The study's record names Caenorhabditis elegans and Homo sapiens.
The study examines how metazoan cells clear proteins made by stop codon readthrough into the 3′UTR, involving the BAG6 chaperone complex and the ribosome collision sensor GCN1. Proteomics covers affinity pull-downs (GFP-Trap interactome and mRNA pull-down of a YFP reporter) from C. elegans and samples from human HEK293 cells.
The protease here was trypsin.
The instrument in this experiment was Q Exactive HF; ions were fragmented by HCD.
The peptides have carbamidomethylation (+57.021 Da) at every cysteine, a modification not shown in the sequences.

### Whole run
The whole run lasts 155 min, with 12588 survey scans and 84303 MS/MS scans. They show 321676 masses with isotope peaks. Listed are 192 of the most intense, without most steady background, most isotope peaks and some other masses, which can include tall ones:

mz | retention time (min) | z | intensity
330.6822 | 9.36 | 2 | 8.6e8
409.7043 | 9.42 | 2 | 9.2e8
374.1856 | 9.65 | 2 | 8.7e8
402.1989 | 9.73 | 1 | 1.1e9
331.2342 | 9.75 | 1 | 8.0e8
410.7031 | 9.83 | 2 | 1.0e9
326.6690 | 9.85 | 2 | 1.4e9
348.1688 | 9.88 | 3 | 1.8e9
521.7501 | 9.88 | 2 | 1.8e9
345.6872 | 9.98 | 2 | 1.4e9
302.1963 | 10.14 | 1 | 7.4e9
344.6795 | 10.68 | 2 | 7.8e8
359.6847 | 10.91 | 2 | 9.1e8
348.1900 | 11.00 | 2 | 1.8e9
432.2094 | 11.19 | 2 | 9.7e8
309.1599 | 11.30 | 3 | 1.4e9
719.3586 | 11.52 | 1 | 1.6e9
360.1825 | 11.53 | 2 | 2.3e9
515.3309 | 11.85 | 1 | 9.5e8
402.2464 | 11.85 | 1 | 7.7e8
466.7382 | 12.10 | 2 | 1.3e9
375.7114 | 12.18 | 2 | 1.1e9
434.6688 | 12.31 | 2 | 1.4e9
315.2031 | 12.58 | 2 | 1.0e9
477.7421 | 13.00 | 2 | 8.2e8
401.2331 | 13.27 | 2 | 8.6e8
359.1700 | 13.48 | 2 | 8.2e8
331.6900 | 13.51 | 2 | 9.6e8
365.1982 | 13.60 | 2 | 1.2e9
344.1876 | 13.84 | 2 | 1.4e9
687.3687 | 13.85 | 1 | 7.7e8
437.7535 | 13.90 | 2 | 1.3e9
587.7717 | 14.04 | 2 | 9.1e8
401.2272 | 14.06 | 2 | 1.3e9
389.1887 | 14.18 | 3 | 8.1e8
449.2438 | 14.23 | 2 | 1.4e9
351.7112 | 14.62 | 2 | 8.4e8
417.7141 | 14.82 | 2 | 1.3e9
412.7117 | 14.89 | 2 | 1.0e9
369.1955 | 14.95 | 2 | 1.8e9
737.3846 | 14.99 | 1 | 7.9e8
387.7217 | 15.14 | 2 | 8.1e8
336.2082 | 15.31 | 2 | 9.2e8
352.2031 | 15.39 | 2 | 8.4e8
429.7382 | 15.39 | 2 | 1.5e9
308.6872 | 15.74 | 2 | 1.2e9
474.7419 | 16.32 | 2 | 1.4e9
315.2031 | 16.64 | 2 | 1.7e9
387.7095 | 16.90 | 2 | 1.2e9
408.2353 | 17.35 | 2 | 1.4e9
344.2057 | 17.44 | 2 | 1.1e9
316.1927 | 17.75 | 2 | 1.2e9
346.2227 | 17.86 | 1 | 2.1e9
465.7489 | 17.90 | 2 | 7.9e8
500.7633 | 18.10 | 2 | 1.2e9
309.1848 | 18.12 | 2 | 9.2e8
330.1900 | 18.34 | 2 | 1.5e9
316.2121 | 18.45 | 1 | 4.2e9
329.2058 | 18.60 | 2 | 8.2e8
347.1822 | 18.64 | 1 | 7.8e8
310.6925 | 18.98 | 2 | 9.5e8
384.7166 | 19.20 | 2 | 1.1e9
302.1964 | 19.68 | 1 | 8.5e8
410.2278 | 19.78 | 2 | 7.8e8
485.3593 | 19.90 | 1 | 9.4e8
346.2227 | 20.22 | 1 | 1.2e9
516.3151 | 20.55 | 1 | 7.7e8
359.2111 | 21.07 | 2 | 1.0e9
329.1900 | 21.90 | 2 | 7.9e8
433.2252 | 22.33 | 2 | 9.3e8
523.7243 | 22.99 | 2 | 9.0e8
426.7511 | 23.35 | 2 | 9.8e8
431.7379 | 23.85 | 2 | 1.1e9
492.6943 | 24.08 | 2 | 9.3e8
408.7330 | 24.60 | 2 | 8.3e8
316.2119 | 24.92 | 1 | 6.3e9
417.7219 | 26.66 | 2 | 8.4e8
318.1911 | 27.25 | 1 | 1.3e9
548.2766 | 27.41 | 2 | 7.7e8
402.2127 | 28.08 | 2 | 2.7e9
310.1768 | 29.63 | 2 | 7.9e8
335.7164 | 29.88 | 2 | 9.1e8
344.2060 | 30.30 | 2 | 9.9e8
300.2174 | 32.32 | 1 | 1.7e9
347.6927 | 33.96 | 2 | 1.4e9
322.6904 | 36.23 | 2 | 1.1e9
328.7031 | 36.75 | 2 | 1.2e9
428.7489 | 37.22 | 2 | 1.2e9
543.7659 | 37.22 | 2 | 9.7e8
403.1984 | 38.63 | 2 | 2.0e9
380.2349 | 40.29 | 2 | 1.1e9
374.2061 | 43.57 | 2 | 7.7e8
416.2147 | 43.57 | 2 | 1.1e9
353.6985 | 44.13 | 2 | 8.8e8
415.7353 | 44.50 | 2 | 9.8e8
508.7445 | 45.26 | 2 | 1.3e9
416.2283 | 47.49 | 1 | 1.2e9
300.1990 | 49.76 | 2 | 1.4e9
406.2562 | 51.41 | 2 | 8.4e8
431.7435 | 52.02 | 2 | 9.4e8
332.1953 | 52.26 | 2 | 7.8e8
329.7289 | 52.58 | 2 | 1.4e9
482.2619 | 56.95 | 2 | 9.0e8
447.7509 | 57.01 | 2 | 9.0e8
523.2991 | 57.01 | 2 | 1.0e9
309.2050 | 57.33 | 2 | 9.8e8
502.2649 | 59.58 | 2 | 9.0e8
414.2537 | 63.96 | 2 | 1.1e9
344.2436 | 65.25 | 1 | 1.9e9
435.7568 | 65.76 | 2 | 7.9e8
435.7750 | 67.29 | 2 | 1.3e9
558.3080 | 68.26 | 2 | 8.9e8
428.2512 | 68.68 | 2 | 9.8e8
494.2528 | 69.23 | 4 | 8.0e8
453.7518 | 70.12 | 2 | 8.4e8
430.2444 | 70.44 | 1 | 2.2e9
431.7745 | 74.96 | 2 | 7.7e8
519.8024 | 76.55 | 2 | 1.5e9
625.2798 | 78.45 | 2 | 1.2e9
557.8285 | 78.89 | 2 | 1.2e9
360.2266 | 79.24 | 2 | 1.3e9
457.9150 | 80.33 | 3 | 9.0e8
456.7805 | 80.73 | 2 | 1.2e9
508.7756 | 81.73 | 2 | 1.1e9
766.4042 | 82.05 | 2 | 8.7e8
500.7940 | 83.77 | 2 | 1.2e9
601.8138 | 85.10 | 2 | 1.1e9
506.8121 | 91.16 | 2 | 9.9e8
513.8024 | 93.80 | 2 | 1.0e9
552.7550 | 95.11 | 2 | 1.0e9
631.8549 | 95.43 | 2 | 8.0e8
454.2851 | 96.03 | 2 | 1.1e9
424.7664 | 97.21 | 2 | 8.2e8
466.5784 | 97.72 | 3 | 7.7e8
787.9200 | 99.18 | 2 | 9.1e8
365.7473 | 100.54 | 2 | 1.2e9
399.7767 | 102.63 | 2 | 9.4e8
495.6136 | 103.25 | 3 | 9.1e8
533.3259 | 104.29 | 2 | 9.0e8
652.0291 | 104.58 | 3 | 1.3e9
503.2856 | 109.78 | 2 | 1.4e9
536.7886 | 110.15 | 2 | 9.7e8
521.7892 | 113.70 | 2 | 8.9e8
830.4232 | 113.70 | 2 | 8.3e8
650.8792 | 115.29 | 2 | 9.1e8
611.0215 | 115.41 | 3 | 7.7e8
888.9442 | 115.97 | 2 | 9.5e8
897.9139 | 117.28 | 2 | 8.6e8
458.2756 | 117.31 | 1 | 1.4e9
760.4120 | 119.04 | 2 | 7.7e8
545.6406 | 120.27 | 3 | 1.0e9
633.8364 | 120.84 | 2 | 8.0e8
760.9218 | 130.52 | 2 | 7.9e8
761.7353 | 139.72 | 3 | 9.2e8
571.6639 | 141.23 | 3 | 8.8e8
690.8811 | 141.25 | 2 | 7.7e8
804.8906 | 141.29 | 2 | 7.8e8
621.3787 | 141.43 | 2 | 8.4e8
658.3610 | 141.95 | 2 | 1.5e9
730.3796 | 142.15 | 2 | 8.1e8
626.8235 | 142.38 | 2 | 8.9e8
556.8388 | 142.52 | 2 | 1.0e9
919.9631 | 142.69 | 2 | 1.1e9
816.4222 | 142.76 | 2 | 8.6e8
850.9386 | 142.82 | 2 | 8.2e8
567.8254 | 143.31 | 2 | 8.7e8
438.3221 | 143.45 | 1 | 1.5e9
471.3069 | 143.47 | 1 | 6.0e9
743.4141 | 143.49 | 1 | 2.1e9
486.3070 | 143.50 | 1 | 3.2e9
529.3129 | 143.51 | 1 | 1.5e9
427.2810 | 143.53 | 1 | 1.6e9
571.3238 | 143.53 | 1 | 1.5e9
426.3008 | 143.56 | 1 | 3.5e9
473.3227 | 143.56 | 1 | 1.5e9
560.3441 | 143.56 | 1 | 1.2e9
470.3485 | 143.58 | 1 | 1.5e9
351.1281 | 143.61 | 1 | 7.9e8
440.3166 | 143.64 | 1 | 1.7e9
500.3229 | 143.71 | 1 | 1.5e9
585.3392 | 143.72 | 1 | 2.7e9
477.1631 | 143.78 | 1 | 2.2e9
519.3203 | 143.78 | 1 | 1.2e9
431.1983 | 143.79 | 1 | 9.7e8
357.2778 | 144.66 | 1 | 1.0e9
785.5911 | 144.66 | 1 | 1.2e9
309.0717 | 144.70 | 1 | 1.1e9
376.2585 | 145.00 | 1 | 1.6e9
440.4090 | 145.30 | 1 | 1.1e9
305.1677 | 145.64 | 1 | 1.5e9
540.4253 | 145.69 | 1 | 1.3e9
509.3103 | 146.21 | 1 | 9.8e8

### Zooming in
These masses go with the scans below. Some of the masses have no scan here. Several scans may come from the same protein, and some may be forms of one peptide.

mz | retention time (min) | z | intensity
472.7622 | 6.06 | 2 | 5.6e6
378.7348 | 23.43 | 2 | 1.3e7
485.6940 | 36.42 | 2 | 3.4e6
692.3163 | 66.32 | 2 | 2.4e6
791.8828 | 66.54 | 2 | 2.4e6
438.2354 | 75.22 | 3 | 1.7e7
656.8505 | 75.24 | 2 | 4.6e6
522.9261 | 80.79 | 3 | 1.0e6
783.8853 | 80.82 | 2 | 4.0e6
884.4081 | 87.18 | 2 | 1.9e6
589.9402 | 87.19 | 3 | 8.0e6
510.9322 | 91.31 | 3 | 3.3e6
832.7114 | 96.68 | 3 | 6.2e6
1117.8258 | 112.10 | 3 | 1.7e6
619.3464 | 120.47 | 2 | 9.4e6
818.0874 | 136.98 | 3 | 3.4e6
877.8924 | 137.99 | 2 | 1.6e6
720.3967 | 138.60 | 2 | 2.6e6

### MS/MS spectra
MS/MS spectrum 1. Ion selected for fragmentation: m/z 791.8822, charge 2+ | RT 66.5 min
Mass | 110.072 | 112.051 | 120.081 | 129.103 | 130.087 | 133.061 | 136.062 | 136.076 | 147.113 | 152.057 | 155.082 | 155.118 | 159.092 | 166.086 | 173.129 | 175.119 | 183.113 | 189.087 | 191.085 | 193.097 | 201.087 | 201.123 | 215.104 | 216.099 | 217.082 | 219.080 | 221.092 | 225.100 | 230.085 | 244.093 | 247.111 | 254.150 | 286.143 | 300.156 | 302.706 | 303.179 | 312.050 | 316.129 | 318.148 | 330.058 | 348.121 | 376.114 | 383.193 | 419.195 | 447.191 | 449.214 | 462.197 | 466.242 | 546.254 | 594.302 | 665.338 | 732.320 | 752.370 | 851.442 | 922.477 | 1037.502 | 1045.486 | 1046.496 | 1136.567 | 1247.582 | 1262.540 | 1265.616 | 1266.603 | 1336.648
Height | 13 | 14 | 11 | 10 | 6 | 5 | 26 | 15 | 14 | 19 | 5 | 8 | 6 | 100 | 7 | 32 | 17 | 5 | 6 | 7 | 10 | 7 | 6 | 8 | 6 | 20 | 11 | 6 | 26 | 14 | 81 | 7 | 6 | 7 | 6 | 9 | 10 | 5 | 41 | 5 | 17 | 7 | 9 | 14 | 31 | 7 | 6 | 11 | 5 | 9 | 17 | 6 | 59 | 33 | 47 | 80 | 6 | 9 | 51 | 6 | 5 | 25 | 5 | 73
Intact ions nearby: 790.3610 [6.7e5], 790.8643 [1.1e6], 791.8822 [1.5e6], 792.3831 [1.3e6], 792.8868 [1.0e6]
Peak annotations: b2 (247.111) | y9 (1037.502) | y12 (1336.648) | y6 (752.370) | y10 (1136.567) | y8 (922.477) | b3 (318.148) | y7 (851.442) | y1 (175.119) | b4 (447.191) | y11 (1265.616) | internal M(ox)A (219.080) | y5 (665.338) | b2-CH4SO (183.113) | internal M(ox)AE (348.121) | Y immonium (136.076) | a4 (419.195) | y3 (466.242) | internal AE (201.087) | b4-CH4SO (383.193) | y2 (303.179) | y4 (594.302) | y3-NH3 (449.214) | b3-CH4SO (254.150) | internal AEV (300.156) | internal M(ox)A-CO (191.085) | internal VD (215.104) | b7 (732.320) | b5 (546.254)
Sequence: VM(ox)AEVDAVSAQYQR
Posterior probability: 0.99

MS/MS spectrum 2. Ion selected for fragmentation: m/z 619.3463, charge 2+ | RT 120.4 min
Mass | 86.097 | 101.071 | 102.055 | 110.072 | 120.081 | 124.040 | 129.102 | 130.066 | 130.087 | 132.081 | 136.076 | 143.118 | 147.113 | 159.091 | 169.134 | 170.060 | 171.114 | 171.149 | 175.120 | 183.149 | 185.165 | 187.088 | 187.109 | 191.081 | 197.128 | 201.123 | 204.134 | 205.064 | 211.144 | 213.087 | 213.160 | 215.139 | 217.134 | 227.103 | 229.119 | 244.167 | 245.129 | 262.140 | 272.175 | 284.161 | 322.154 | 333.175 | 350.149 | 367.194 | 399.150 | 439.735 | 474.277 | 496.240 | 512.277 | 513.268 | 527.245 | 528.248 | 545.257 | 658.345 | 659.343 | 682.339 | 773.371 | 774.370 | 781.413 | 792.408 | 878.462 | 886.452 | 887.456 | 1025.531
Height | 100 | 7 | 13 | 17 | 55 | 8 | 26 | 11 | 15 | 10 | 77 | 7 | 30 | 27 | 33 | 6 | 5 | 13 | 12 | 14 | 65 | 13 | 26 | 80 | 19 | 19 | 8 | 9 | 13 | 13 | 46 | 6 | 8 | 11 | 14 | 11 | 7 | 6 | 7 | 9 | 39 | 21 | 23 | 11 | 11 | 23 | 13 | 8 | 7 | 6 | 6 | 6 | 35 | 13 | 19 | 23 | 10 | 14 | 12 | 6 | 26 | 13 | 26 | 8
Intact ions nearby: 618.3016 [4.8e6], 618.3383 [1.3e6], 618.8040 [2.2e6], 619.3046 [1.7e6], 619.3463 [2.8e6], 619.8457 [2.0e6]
Peak annotations: L/I immonium (86.097) | Y immonium (136.076) | a2 (185.165) | F immonium (120.081) | b2 (213.160) | internal PV-CO (169.134) | y1 (147.113) | y1-H2O (129.102) | y2-NH3 (187.109) | y8 (878.462) | y6 (682.339) | y8++ (439.735) | internal VE-CO (201.123) | internal PV (197.128) | y1-NH3 (130.087) | internal VE (229.119) | E immonium (102.055) | y7 (781.413) | y3 (367.194) | internal PVS (284.161) | y4 (496.240) | y2 (204.134) | internal FP-CO (217.134) | y9 (1025.531) | internal FP (245.129) | y9++ (513.268)
Sequence: VIFPVSVEYGK
Posterior probability: 0.99
Probable second peptide in the scan: YWLDLPDGEK (2+, m/z 618.30): y3 (333.175) | b2 (350.149) | y5 (545.257) | y6 (658.345) | y7 (773.371) | y8 (886.452)

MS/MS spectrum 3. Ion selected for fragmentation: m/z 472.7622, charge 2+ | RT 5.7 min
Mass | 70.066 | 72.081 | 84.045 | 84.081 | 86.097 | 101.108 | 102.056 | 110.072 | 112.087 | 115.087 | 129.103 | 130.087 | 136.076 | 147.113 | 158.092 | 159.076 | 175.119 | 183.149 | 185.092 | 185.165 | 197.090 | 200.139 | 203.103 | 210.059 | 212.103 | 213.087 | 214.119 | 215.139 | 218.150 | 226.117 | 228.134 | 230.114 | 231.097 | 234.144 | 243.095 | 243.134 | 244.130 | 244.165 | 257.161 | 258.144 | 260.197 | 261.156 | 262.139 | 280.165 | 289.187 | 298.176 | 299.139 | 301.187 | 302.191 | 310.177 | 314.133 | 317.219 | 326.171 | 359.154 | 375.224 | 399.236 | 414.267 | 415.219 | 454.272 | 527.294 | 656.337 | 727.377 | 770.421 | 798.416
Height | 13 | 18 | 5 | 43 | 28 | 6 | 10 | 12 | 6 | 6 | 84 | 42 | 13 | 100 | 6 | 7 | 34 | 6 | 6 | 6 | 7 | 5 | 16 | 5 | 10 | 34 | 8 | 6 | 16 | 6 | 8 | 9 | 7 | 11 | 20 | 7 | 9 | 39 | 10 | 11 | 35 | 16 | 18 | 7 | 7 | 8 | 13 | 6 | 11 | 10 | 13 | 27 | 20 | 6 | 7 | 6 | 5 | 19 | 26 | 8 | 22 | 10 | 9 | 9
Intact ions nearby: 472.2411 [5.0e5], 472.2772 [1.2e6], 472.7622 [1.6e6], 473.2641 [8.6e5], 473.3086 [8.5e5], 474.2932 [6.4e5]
Peak annotations: y1 (147.113) | y1-H2O (129.103) | K-NH3 immonium (84.081) | y1-NH3 (130.087) | L/I immonium (86.097) | b5 (656.337) | y2 (218.150) | E immonium (102.056) | b6 (727.377) | b7 (798.416) | a7 (770.421) | b4 (527.294) | y3 (289.187) | b3 (399.236) | R-NH3 immonium (112.087) | K immonium (101.108) | y2-H2O (200.139) | E-H2O immonium (84.045)
Sequence: RLEQEAAK
Posterior probability: 0.98

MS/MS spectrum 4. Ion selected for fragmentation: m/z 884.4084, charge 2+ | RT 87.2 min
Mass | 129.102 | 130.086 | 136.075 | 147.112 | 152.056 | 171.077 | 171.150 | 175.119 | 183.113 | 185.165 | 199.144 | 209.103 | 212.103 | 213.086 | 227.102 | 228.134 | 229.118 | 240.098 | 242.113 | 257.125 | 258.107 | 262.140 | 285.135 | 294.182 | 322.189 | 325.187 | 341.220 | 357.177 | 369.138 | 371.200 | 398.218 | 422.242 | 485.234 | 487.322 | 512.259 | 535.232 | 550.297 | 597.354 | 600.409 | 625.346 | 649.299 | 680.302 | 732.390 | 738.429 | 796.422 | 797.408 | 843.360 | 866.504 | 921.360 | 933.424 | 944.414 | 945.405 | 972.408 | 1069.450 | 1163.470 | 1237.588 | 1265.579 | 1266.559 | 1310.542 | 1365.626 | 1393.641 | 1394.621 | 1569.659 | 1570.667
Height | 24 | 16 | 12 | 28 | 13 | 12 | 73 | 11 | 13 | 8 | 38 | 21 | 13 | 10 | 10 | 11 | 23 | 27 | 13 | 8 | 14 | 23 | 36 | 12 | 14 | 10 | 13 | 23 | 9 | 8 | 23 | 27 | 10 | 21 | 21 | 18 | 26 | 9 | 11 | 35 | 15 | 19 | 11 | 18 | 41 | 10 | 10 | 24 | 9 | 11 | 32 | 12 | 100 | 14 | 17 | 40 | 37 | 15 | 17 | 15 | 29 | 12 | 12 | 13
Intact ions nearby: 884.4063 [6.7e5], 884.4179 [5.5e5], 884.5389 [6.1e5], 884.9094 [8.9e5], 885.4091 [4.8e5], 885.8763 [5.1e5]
Peak annotations: a2 (171.150) | b2 (199.144) | y1 (147.112) | y1-H2O (129.102) | y2 (262.140) | y10 (1310.542) | y9 (1163.470) | y1-NH3 (130.086) | y5 (649.299) | y13 isotope (1570.667) | y13 (1569.659) | y7 (933.424)
Sequence: VVSTAFDDHFMQQDK
Posterior probability: 0.99

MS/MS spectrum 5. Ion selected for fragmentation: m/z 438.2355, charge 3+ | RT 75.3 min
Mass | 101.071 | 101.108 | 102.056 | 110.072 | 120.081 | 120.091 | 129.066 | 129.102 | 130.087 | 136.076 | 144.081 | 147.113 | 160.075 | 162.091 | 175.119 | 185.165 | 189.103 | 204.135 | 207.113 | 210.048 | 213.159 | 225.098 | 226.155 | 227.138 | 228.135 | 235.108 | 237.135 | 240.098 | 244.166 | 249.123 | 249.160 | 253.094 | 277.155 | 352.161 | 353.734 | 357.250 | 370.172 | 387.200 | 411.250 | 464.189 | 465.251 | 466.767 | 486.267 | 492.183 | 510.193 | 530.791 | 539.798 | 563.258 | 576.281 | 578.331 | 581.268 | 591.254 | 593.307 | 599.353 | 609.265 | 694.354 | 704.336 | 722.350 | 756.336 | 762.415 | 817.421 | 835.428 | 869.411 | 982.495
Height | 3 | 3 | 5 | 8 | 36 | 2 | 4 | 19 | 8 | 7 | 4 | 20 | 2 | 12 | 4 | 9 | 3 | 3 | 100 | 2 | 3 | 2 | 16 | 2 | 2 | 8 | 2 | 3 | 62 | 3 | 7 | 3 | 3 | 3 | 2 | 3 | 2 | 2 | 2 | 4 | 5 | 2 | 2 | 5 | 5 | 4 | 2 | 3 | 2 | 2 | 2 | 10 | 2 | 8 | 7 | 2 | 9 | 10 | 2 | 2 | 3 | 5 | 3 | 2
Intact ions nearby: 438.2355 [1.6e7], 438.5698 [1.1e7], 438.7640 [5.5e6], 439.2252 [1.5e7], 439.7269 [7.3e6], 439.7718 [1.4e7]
Peak annotations: a2 (207.113) | y2 (244.166) | F immonium (120.081) | y1 (147.113) | y1-H2O (129.102) | y2-H2O (226.155) | internal VL-CO (185.165) | y1-NH3 (130.087) | H immonium (110.072) | b2 (235.108) | internal EQDH (510.193) | E immonium (102.056) | y9-H2O++ (530.791) | internal VL (213.159) | y3 (357.250) | internal DH (253.094) | internal DHV (352.161) | K immonium (101.108) | Q immonium (101.071) | y8-NH3++ (466.767) | y2-NH3 (227.138) | y9++ (539.798) | y7++ (411.250) | internal DH-CO (225.098) | y6++ (353.734) | internal HV (237.135)
Sequence: SFEQDHVLIPK
Posterior probability: 0.99

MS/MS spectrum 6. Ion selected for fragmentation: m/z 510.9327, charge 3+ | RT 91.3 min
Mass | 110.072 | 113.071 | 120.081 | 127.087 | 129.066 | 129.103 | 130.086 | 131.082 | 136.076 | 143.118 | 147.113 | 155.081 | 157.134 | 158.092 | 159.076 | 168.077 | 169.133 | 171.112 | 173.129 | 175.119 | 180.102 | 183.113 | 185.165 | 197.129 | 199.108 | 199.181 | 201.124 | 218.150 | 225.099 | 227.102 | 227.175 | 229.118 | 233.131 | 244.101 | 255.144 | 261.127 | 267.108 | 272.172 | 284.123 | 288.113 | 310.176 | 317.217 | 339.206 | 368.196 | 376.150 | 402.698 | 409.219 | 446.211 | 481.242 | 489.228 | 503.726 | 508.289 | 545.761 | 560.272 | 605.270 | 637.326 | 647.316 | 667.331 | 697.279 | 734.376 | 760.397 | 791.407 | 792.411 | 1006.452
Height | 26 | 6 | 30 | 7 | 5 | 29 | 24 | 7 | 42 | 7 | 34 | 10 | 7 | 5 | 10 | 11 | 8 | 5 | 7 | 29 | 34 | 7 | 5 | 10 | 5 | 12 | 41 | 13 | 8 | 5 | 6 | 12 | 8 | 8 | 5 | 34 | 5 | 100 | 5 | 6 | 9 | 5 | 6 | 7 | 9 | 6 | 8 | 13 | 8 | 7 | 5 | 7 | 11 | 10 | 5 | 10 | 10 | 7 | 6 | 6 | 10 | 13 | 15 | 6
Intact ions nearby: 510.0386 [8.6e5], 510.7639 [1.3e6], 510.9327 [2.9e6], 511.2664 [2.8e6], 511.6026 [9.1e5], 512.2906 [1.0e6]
Peak annotations: Y immonium (136.076) | y1 (147.113) | y1-H2O (129.103) | H immonium (110.072) | y1-NH3 (130.086) | y7++ (446.211) | b10-H2O++ (545.761) | b2-H2O (168.077) | y9++ (560.272) | y2 (310.176) | b9-H2O++ (481.242) | y5 (667.331) | y8 (1006.452) | y6++ (402.698) | a2 (158.092) | y8++ (503.726)
Sequence: QGLILDSHDELYK
Posterior probability: 0.99

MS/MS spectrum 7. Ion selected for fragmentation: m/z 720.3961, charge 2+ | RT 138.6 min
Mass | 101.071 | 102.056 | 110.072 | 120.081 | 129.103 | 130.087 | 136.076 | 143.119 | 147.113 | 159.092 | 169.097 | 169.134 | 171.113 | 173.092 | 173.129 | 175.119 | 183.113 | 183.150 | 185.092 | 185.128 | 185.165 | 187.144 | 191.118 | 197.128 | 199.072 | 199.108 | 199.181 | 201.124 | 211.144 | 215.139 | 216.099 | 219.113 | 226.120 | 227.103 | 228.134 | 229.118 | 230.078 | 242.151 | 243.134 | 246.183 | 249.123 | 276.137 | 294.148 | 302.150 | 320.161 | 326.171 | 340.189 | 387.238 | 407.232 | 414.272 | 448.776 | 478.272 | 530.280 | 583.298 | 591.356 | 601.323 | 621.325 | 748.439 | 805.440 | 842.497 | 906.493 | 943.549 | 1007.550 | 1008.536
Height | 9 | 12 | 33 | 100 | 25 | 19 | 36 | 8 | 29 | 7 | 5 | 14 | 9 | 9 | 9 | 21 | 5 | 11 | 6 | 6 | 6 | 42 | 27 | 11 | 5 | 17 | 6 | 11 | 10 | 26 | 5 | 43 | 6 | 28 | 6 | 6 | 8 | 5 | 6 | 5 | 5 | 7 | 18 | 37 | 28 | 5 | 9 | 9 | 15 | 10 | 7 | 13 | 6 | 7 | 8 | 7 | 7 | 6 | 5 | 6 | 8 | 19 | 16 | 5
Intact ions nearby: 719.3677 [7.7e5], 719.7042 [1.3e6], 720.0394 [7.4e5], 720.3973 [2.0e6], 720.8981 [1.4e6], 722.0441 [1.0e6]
Peak annotations: F immonium (120.081) | b2 (219.113) | b3-H2O (302.150) | y1 (147.113) | b3 (320.161) | a2 (191.118) | y1-H2O (129.103) | y9-CH4SO (943.549) | y1-NH3 (130.087) | y2 (294.148) | y9 (1007.550) | y3 (407.232) | y4 (478.272) | y4-CH4SO (414.272) | y8 (906.493) | y5 (591.356) | y2-H2O (276.137) | y8-CH4SO (842.497) | y7 (805.440)
Sequence: FATITTDVLALM(ox)K
Posterior probability: 0.99

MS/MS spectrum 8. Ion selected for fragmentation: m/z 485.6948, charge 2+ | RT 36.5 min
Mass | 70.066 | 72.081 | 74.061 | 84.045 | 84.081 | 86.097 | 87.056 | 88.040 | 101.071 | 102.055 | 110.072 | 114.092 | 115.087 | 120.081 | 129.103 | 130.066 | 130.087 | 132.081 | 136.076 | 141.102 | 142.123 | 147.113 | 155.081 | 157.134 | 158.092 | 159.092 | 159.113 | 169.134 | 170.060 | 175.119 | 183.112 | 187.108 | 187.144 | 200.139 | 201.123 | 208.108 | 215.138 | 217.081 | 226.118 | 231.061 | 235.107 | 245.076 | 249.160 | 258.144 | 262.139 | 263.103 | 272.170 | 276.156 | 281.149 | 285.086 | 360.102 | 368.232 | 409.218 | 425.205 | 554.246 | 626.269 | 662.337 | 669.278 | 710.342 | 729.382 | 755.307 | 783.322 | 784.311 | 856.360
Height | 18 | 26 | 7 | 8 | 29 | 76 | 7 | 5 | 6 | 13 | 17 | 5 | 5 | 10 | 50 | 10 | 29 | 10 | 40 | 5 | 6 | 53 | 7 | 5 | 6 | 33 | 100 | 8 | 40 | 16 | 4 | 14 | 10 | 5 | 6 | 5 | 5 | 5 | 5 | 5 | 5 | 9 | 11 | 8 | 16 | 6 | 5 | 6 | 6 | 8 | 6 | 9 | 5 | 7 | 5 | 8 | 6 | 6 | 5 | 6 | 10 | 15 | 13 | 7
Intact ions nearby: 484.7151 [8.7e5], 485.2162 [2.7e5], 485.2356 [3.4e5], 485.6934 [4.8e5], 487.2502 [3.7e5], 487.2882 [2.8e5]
Peak annotations: y1 (147.113) | y1-H2O (129.103) | Y immonium (136.076) | W immonium (159.092) | K-NH3 immonium (84.081) | y1-NH3 (130.087) | y2 (262.139) | E immonium (102.055) | y6 (784.311) | E-H2O immonium (84.045) | y3 (425.205) | internal DDE (360.102) | y5 (669.278) | D immonium (88.040) | y4 (554.246)
Sequence: WDDEYDK
Posterior probability: 0.99

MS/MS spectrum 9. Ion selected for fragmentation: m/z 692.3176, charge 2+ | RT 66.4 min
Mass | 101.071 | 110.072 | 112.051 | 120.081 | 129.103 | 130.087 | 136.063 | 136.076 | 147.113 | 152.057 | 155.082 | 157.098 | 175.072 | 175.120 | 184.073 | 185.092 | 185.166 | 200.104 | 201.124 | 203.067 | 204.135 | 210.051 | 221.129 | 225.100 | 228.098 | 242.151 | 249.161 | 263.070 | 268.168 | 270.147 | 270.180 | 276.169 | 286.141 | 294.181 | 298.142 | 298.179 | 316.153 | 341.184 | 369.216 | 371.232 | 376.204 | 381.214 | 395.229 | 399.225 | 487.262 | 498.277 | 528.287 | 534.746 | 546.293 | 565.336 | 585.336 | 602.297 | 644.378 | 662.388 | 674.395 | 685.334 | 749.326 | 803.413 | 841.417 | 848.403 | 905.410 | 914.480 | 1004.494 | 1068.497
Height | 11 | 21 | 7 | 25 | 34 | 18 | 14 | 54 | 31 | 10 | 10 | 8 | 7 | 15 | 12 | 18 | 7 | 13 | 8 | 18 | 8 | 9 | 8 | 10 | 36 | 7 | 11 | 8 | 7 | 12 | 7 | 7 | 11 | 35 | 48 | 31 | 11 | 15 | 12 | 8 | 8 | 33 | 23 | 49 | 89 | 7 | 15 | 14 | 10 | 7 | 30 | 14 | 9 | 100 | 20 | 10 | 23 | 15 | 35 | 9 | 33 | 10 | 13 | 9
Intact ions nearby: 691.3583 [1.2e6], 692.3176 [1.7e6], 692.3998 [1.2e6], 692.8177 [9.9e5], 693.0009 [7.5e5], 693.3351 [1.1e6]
Peak annotations: y4 (487.262) | Y immonium (136.076) | b3-H2O (298.142) | y8-CH4SO (841.417) | y8 (905.410) | y6 (749.326) | b2 (203.067) | y1 (175.120) | y9++ (534.746) | y5 (602.297) | b3 (316.153) | y6-CH4SO (685.334) | y9 (1068.497) | y7 (848.403) | a2 (175.072) | y2 (276.169)
Sequence: DSLYGVM(ox)DPNTR
Posterior probability: 0.99

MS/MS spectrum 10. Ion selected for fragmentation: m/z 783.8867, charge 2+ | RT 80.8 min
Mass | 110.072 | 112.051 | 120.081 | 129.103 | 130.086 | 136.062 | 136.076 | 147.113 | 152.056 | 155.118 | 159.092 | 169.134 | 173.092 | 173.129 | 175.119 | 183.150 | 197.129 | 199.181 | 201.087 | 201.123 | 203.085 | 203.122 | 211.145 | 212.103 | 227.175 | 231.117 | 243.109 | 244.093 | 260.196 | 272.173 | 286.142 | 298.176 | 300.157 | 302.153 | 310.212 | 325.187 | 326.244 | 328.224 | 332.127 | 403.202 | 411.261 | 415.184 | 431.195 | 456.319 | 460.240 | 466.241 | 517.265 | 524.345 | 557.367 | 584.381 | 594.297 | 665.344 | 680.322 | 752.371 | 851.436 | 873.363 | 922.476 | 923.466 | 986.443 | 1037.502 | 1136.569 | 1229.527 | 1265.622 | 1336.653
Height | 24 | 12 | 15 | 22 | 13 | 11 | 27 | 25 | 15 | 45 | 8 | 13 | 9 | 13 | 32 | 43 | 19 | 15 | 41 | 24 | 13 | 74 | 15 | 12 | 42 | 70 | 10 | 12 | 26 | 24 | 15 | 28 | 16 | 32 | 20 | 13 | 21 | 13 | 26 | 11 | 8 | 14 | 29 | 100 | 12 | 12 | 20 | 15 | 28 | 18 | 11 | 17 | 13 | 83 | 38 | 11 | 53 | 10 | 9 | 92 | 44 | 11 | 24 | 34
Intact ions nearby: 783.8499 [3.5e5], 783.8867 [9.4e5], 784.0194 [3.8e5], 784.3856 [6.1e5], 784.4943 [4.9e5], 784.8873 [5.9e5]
Relative to scan 1, the neutral mass is about 15.99 Da lighter. The peaks in common include that scan's y5, y6, y7, y8, y9, y10, y11 and y12. Shifted by that mass: scan 1's b2 to 231.117, b3 to 302.153, b4 to 431.195.
Peak annotations: y9 (1037.502) | y6 (752.371) | a2 (203.122) | b2 (231.117) | y8 (922.476) | y10 (1136.569) | internal AE (201.087) | y7 (851.436) | y12 (1336.653) | y1 (175.119) | b3 (302.153) | b4 (431.195) | Y immonium (136.076) | internal MAE (332.127) | y11 (1265.622) | y5 (665.344) | internal AEV (300.157) | internal VDA (286.142) | internal AEVD (415.184) | internal MA (203.085) | y3 (466.241) | a4 (403.202) | y4 (594.297) | internal AE-CO (173.092)
Sequence: VMAEVDAVSAQYQR
Posterior probability: 0.99

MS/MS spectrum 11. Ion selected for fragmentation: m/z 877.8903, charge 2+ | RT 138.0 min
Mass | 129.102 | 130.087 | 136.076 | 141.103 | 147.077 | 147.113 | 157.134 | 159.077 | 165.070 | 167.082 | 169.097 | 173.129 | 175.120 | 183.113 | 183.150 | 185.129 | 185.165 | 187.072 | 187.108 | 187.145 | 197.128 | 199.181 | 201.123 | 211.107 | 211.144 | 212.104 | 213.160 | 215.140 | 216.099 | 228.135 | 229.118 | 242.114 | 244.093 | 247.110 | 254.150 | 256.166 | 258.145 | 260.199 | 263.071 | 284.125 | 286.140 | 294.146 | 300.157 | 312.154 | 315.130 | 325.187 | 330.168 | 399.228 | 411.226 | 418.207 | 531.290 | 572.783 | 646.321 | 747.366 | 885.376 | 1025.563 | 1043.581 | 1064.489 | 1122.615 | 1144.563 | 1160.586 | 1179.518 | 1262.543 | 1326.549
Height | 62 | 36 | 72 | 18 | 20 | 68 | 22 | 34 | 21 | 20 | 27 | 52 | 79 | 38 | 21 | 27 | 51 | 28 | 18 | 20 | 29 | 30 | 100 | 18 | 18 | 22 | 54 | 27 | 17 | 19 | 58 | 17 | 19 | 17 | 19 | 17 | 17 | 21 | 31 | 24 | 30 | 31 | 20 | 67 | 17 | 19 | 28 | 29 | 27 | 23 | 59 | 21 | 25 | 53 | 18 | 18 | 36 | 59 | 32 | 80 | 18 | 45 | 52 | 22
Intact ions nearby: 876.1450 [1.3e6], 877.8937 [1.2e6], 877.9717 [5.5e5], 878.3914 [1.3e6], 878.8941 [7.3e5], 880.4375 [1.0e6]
Peak annotations: a2 (201.123) | y1 (175.120) | b3-H2O (312.154) | y4 (531.290) | y8 (1064.489) | b2 (229.118) | y6 (747.366) | y9 (1179.518) | b3 (330.168) | b4-H2O (411.226) | y5 (646.321) | y3 (418.207) | y10 (1326.549) | b2-H2O (211.107)
Sequence: EVTVM(ox)DWMTDLNER
Posterior probability: 0.99

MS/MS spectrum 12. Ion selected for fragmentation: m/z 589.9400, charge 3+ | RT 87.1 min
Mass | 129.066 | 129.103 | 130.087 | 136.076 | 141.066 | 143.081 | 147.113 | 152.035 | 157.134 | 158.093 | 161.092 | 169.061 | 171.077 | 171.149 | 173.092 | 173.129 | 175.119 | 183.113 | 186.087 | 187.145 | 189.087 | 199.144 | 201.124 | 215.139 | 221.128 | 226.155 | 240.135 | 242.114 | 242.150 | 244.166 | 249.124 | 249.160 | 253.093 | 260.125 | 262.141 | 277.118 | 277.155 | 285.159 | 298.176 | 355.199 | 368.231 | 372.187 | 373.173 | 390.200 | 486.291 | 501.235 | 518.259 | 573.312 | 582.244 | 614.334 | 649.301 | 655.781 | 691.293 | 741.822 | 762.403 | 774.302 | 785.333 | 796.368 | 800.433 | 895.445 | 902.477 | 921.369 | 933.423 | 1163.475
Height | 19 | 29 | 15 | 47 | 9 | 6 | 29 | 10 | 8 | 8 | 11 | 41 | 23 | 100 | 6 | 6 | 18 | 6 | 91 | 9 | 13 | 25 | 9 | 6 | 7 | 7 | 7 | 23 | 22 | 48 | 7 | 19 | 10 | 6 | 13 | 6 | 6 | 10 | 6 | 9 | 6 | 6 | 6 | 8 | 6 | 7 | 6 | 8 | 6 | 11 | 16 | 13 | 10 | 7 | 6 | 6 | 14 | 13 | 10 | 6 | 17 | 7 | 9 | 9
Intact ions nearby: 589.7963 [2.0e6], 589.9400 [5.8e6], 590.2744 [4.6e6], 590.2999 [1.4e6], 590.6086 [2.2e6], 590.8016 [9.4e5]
Same neutral mass as scan 4, at another charge and at about the same time. Shared peaks include that scan's b2, y1, y2, y5, y7 and y9.
Peak annotations: a2 (171.149) | y1-H2O (129.103) | y1 (147.113) | b2 (199.144) | internal STA-H2O (242.114) | y5 (649.301) | y1-NH3 (130.087) | y13++ (785.333) | y2 (262.141) | y10++ (655.781) | y6 (796.368) | y11++ (691.293) | y9 (1163.475) | y7 (933.423) | y3 (390.200) | y4-NH3 (501.235) | y12++ (741.822) | y3-H2O (372.187) | y9++ (582.244) | y3-NH3 (373.173) | y4 (518.259) | internal STA (260.125)
Sequence: VVSTAFDDHFMQQDK
Posterior probability: 0.99

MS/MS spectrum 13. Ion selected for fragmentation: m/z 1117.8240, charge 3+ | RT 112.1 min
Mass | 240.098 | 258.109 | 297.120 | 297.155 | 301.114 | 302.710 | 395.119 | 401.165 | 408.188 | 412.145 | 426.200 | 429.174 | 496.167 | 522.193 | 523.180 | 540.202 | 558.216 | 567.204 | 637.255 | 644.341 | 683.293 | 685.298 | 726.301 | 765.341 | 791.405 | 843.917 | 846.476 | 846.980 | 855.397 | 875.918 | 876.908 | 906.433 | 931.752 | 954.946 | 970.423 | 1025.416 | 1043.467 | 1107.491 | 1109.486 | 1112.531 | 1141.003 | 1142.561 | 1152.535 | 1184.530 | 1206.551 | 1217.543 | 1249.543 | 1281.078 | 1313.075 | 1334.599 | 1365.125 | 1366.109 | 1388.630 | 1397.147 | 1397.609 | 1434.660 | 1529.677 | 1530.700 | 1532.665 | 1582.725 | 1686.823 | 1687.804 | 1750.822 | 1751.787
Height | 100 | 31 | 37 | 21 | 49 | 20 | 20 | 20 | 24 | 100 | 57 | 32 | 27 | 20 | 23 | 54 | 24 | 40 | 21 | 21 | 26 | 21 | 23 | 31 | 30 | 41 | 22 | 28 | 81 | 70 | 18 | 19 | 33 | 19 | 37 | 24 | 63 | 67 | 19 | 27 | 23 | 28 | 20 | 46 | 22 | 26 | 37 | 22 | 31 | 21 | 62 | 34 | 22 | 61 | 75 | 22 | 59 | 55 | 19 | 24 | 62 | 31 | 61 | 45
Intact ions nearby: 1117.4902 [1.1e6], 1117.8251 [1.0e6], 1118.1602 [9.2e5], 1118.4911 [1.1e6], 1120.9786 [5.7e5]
Peak annotations: b2-H2O (240.098) | b4-H2O (412.145) | y7 (855.397) | y15++ (875.918) | y9 (1107.491) | y27-CH4SO++ (1365.125) | y15-CH4SO (1686.823) | y27++ (1397.147) | y15 (1750.822) | internal PAGAE (426.200) | b5-H2O (540.202) | internal QGD (301.114) | y22++ (1184.530) | y15-CH4SO++ (843.917) | b3-H2O (297.120) | y8 (970.423) | internal QGDQ (429.174) | y25++ (1313.075) | b2 (258.109) | y7-CH4SO (791.405) | y10-CH4SO (1142.561) | b5 (558.216) | y13 (1582.725) | b7 (726.301) | y21++ (1141.003) | y10 (1206.551) | y25-CH4SO++ (1281.078) | y27-NH3++ (1388.630) | internal QPA (297.155) | b6-H2O (637.255) | y11 (1334.599) | internal PATFQV (644.341) | y5 (685.298) | y8-CH4SO (906.433) | y17++ (954.946)
Sequence: EQGDQPAGAESGGEESAPATFQVHDGLFM(ox)TDR selected as M+1
Posterior probability: 0.90

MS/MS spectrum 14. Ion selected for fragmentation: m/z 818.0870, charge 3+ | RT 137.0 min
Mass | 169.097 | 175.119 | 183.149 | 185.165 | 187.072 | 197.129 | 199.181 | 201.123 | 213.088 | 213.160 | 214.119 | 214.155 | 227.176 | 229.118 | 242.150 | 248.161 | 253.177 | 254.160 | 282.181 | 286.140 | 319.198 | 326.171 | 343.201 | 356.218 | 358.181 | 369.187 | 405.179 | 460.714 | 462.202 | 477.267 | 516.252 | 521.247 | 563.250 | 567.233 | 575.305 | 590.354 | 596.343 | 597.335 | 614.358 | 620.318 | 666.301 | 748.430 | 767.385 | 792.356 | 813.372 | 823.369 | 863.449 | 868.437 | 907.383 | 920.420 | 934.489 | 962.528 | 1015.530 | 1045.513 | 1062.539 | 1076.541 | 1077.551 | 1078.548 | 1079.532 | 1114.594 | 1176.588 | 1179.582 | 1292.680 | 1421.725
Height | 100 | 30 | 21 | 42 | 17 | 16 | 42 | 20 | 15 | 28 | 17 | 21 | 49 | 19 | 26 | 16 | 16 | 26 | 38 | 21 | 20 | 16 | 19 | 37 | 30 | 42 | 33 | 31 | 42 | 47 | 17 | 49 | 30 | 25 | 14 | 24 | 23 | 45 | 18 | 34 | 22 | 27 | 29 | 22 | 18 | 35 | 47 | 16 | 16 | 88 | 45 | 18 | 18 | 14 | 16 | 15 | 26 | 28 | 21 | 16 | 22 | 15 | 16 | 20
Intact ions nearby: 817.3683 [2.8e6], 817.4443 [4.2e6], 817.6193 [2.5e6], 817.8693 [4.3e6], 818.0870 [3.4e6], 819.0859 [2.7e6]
Peak annotations: y5 (477.267) | y9 (863.449) | b6-NH3 (597.335) | y10 (934.489) | internal AEGF (405.179) | y8 (748.430) | b2 (242.150) | y6 (590.354) | b6-H2O (596.343) | y12 (1176.588) | a2 (214.155) | y3 (319.198) | b3 (343.201) | b6 (614.358) | y2 (248.161) | y11 (1062.539) | b3-NH3 (326.171) | y11-NH3 (1045.513)
Sequence: QLTSIAIGSAEGFNQADSALGTATK selected as M+1
Posterior probability: 0.99

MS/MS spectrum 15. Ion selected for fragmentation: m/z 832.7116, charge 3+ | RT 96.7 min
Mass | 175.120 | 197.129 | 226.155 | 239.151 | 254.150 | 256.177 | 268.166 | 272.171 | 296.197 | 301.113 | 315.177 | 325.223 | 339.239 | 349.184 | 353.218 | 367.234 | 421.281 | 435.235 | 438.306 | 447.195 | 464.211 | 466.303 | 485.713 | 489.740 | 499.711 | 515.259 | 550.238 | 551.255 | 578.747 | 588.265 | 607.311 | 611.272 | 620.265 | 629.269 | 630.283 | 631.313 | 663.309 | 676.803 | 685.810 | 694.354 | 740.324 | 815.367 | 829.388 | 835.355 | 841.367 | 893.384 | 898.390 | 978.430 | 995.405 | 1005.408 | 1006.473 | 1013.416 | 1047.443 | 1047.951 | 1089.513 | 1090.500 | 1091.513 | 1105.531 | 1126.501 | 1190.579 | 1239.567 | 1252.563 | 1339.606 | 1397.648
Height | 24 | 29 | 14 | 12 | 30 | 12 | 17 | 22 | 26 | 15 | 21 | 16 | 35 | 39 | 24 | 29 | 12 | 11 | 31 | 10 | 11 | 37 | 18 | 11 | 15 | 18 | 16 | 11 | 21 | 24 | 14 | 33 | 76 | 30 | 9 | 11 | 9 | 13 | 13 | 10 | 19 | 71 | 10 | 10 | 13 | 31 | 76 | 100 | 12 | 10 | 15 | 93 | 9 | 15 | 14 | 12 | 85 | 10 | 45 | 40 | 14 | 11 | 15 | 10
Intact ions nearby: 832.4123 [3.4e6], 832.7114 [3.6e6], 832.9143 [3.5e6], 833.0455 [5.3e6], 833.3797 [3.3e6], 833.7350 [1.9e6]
Peak annotations: y9 (1013.416) | y8 (898.390) | b11-H2O++ (620.265) | y10 (1126.501) | y3 (349.184) | y5 (611.272) | b11++ (629.269) | y1 (175.120) | b10++ (578.747) | y6 (740.324) | b9++ (550.238) | b8++ (499.711) | b3 (301.113) | y11 (1239.567) | y19-H2O++ (1089.513) | y7 (841.367) | b12++ (685.810) | b12-H2O++ (676.803) | y9-H2O (995.405) | b5 (551.255) | y4 (464.211) | b7 (835.355) | y13 (1397.648)
Sequence: GDQLHM(ox)HYTGTLLDGTEFDSSR
Posterior probability: 0.99

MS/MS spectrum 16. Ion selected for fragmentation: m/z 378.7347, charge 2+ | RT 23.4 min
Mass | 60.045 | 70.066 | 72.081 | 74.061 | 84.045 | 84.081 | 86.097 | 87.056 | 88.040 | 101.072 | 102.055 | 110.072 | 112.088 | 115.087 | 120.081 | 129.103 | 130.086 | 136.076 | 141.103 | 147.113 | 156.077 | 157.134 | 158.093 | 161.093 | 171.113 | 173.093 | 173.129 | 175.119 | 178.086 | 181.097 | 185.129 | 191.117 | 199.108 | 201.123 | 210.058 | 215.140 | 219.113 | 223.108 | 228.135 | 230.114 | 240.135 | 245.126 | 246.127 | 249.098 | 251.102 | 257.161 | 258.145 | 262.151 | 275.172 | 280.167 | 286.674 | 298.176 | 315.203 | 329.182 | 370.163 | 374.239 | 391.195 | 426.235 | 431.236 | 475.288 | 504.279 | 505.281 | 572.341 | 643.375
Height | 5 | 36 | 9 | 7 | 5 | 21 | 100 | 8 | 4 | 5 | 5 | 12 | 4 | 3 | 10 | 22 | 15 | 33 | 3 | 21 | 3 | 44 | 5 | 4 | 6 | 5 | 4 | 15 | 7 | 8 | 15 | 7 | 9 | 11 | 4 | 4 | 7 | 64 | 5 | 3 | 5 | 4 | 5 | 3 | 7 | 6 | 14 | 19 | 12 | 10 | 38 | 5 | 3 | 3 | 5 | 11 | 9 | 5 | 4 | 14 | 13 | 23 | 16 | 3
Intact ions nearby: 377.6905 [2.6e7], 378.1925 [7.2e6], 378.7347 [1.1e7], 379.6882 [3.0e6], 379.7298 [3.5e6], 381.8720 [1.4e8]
Peak annotations: L/I immonium (86.097) | a2 (157.134) | y5++ (286.674) | P immonium (70.066) | y1-H2O (129.103) | y1 (147.113) | K-NH3 immonium (84.081) | y5 (572.341) | y1-NH3 (130.086) | b2 (185.129) | y4 (475.288) | y2-NH3 (258.145) | y2 (275.172) | internal TV (201.123) | y3 (374.239) | internal PTV-H2O (280.167) | V immonium (72.081) | internal PT (199.108) | internal PT-H2O (181.097) | T immonium (74.061) | internal PT-CO (171.113) | y2-H2O (257.161) | Q-NH3 immonium (84.045) | internal PTVQ (426.235) | internal PTV (298.176) | Q immonium (101.072) | internal VQ (228.135) | internal TV-CO (173.129) | internal TVQ (329.182) | y6 (643.375)
Sequence: LAPTVQK
Posterior probability: 0.98

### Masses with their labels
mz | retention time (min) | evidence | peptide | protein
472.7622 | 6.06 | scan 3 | RLEQEAAK | dhc-1
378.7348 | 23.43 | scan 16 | LAPTVQK | dhc-1
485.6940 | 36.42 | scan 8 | WDDEYDK | dhc-1
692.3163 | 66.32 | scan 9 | DSLYGVM(ox)DPNTR | dhc-1
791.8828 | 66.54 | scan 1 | VM(ox)AEVDAVSAQYQR | dhc-1
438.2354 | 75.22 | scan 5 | SFEQDHVLIPK | dhc-1
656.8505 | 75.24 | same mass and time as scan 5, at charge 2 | SFEQDHVLIPK | dhc-1
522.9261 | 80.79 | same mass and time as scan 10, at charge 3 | VMAEVDAVSAQYQR | dhc-1
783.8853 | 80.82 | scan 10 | VMAEVDAVSAQYQR | dhc-1
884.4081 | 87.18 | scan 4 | VVSTAFDDHFMQQDK | dhc-1
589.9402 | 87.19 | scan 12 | VVSTAFDDHFMQQDK | dhc-1
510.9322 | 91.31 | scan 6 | QGLILDSHDELYK | dhc-1
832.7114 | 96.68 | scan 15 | GDQLHM(ox)HYTGTLLDGTEFDSSR | fkb-1
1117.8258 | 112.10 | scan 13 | EQGDQPAGAESGGEESAPATFQVHDGLFM(ox)TDR selected as M+1 | dhc-1
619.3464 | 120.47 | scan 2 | VIFPVSVEYGK | dhc-1
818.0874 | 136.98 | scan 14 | QLTSIAIGSAEGFNQADSALGTATK selected as M+1 | dhc-1
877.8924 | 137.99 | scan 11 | EVTVM(ox)DWMTDLNER | dhc-1
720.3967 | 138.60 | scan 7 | FATITTDVLALM(ox)K | dhc-1

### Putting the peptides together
- Scans 1, 2, 3, 4, 5, 6, 7, 8, 9, 10, 11, 12, 13, 14 and 16: 13 peptides of Dynein heavy chain, cytoplasmic (dhc-1, Q19020). These scans cover residues 77-108, 174-180, 419-425, 1068-1078, 1535-1547, 2201-2212, 2983-2995, 3361-3368, 3733-3746, 3957-3971, 4013-4037, 4225-4235 and 4409-4422 of its 4568 residues.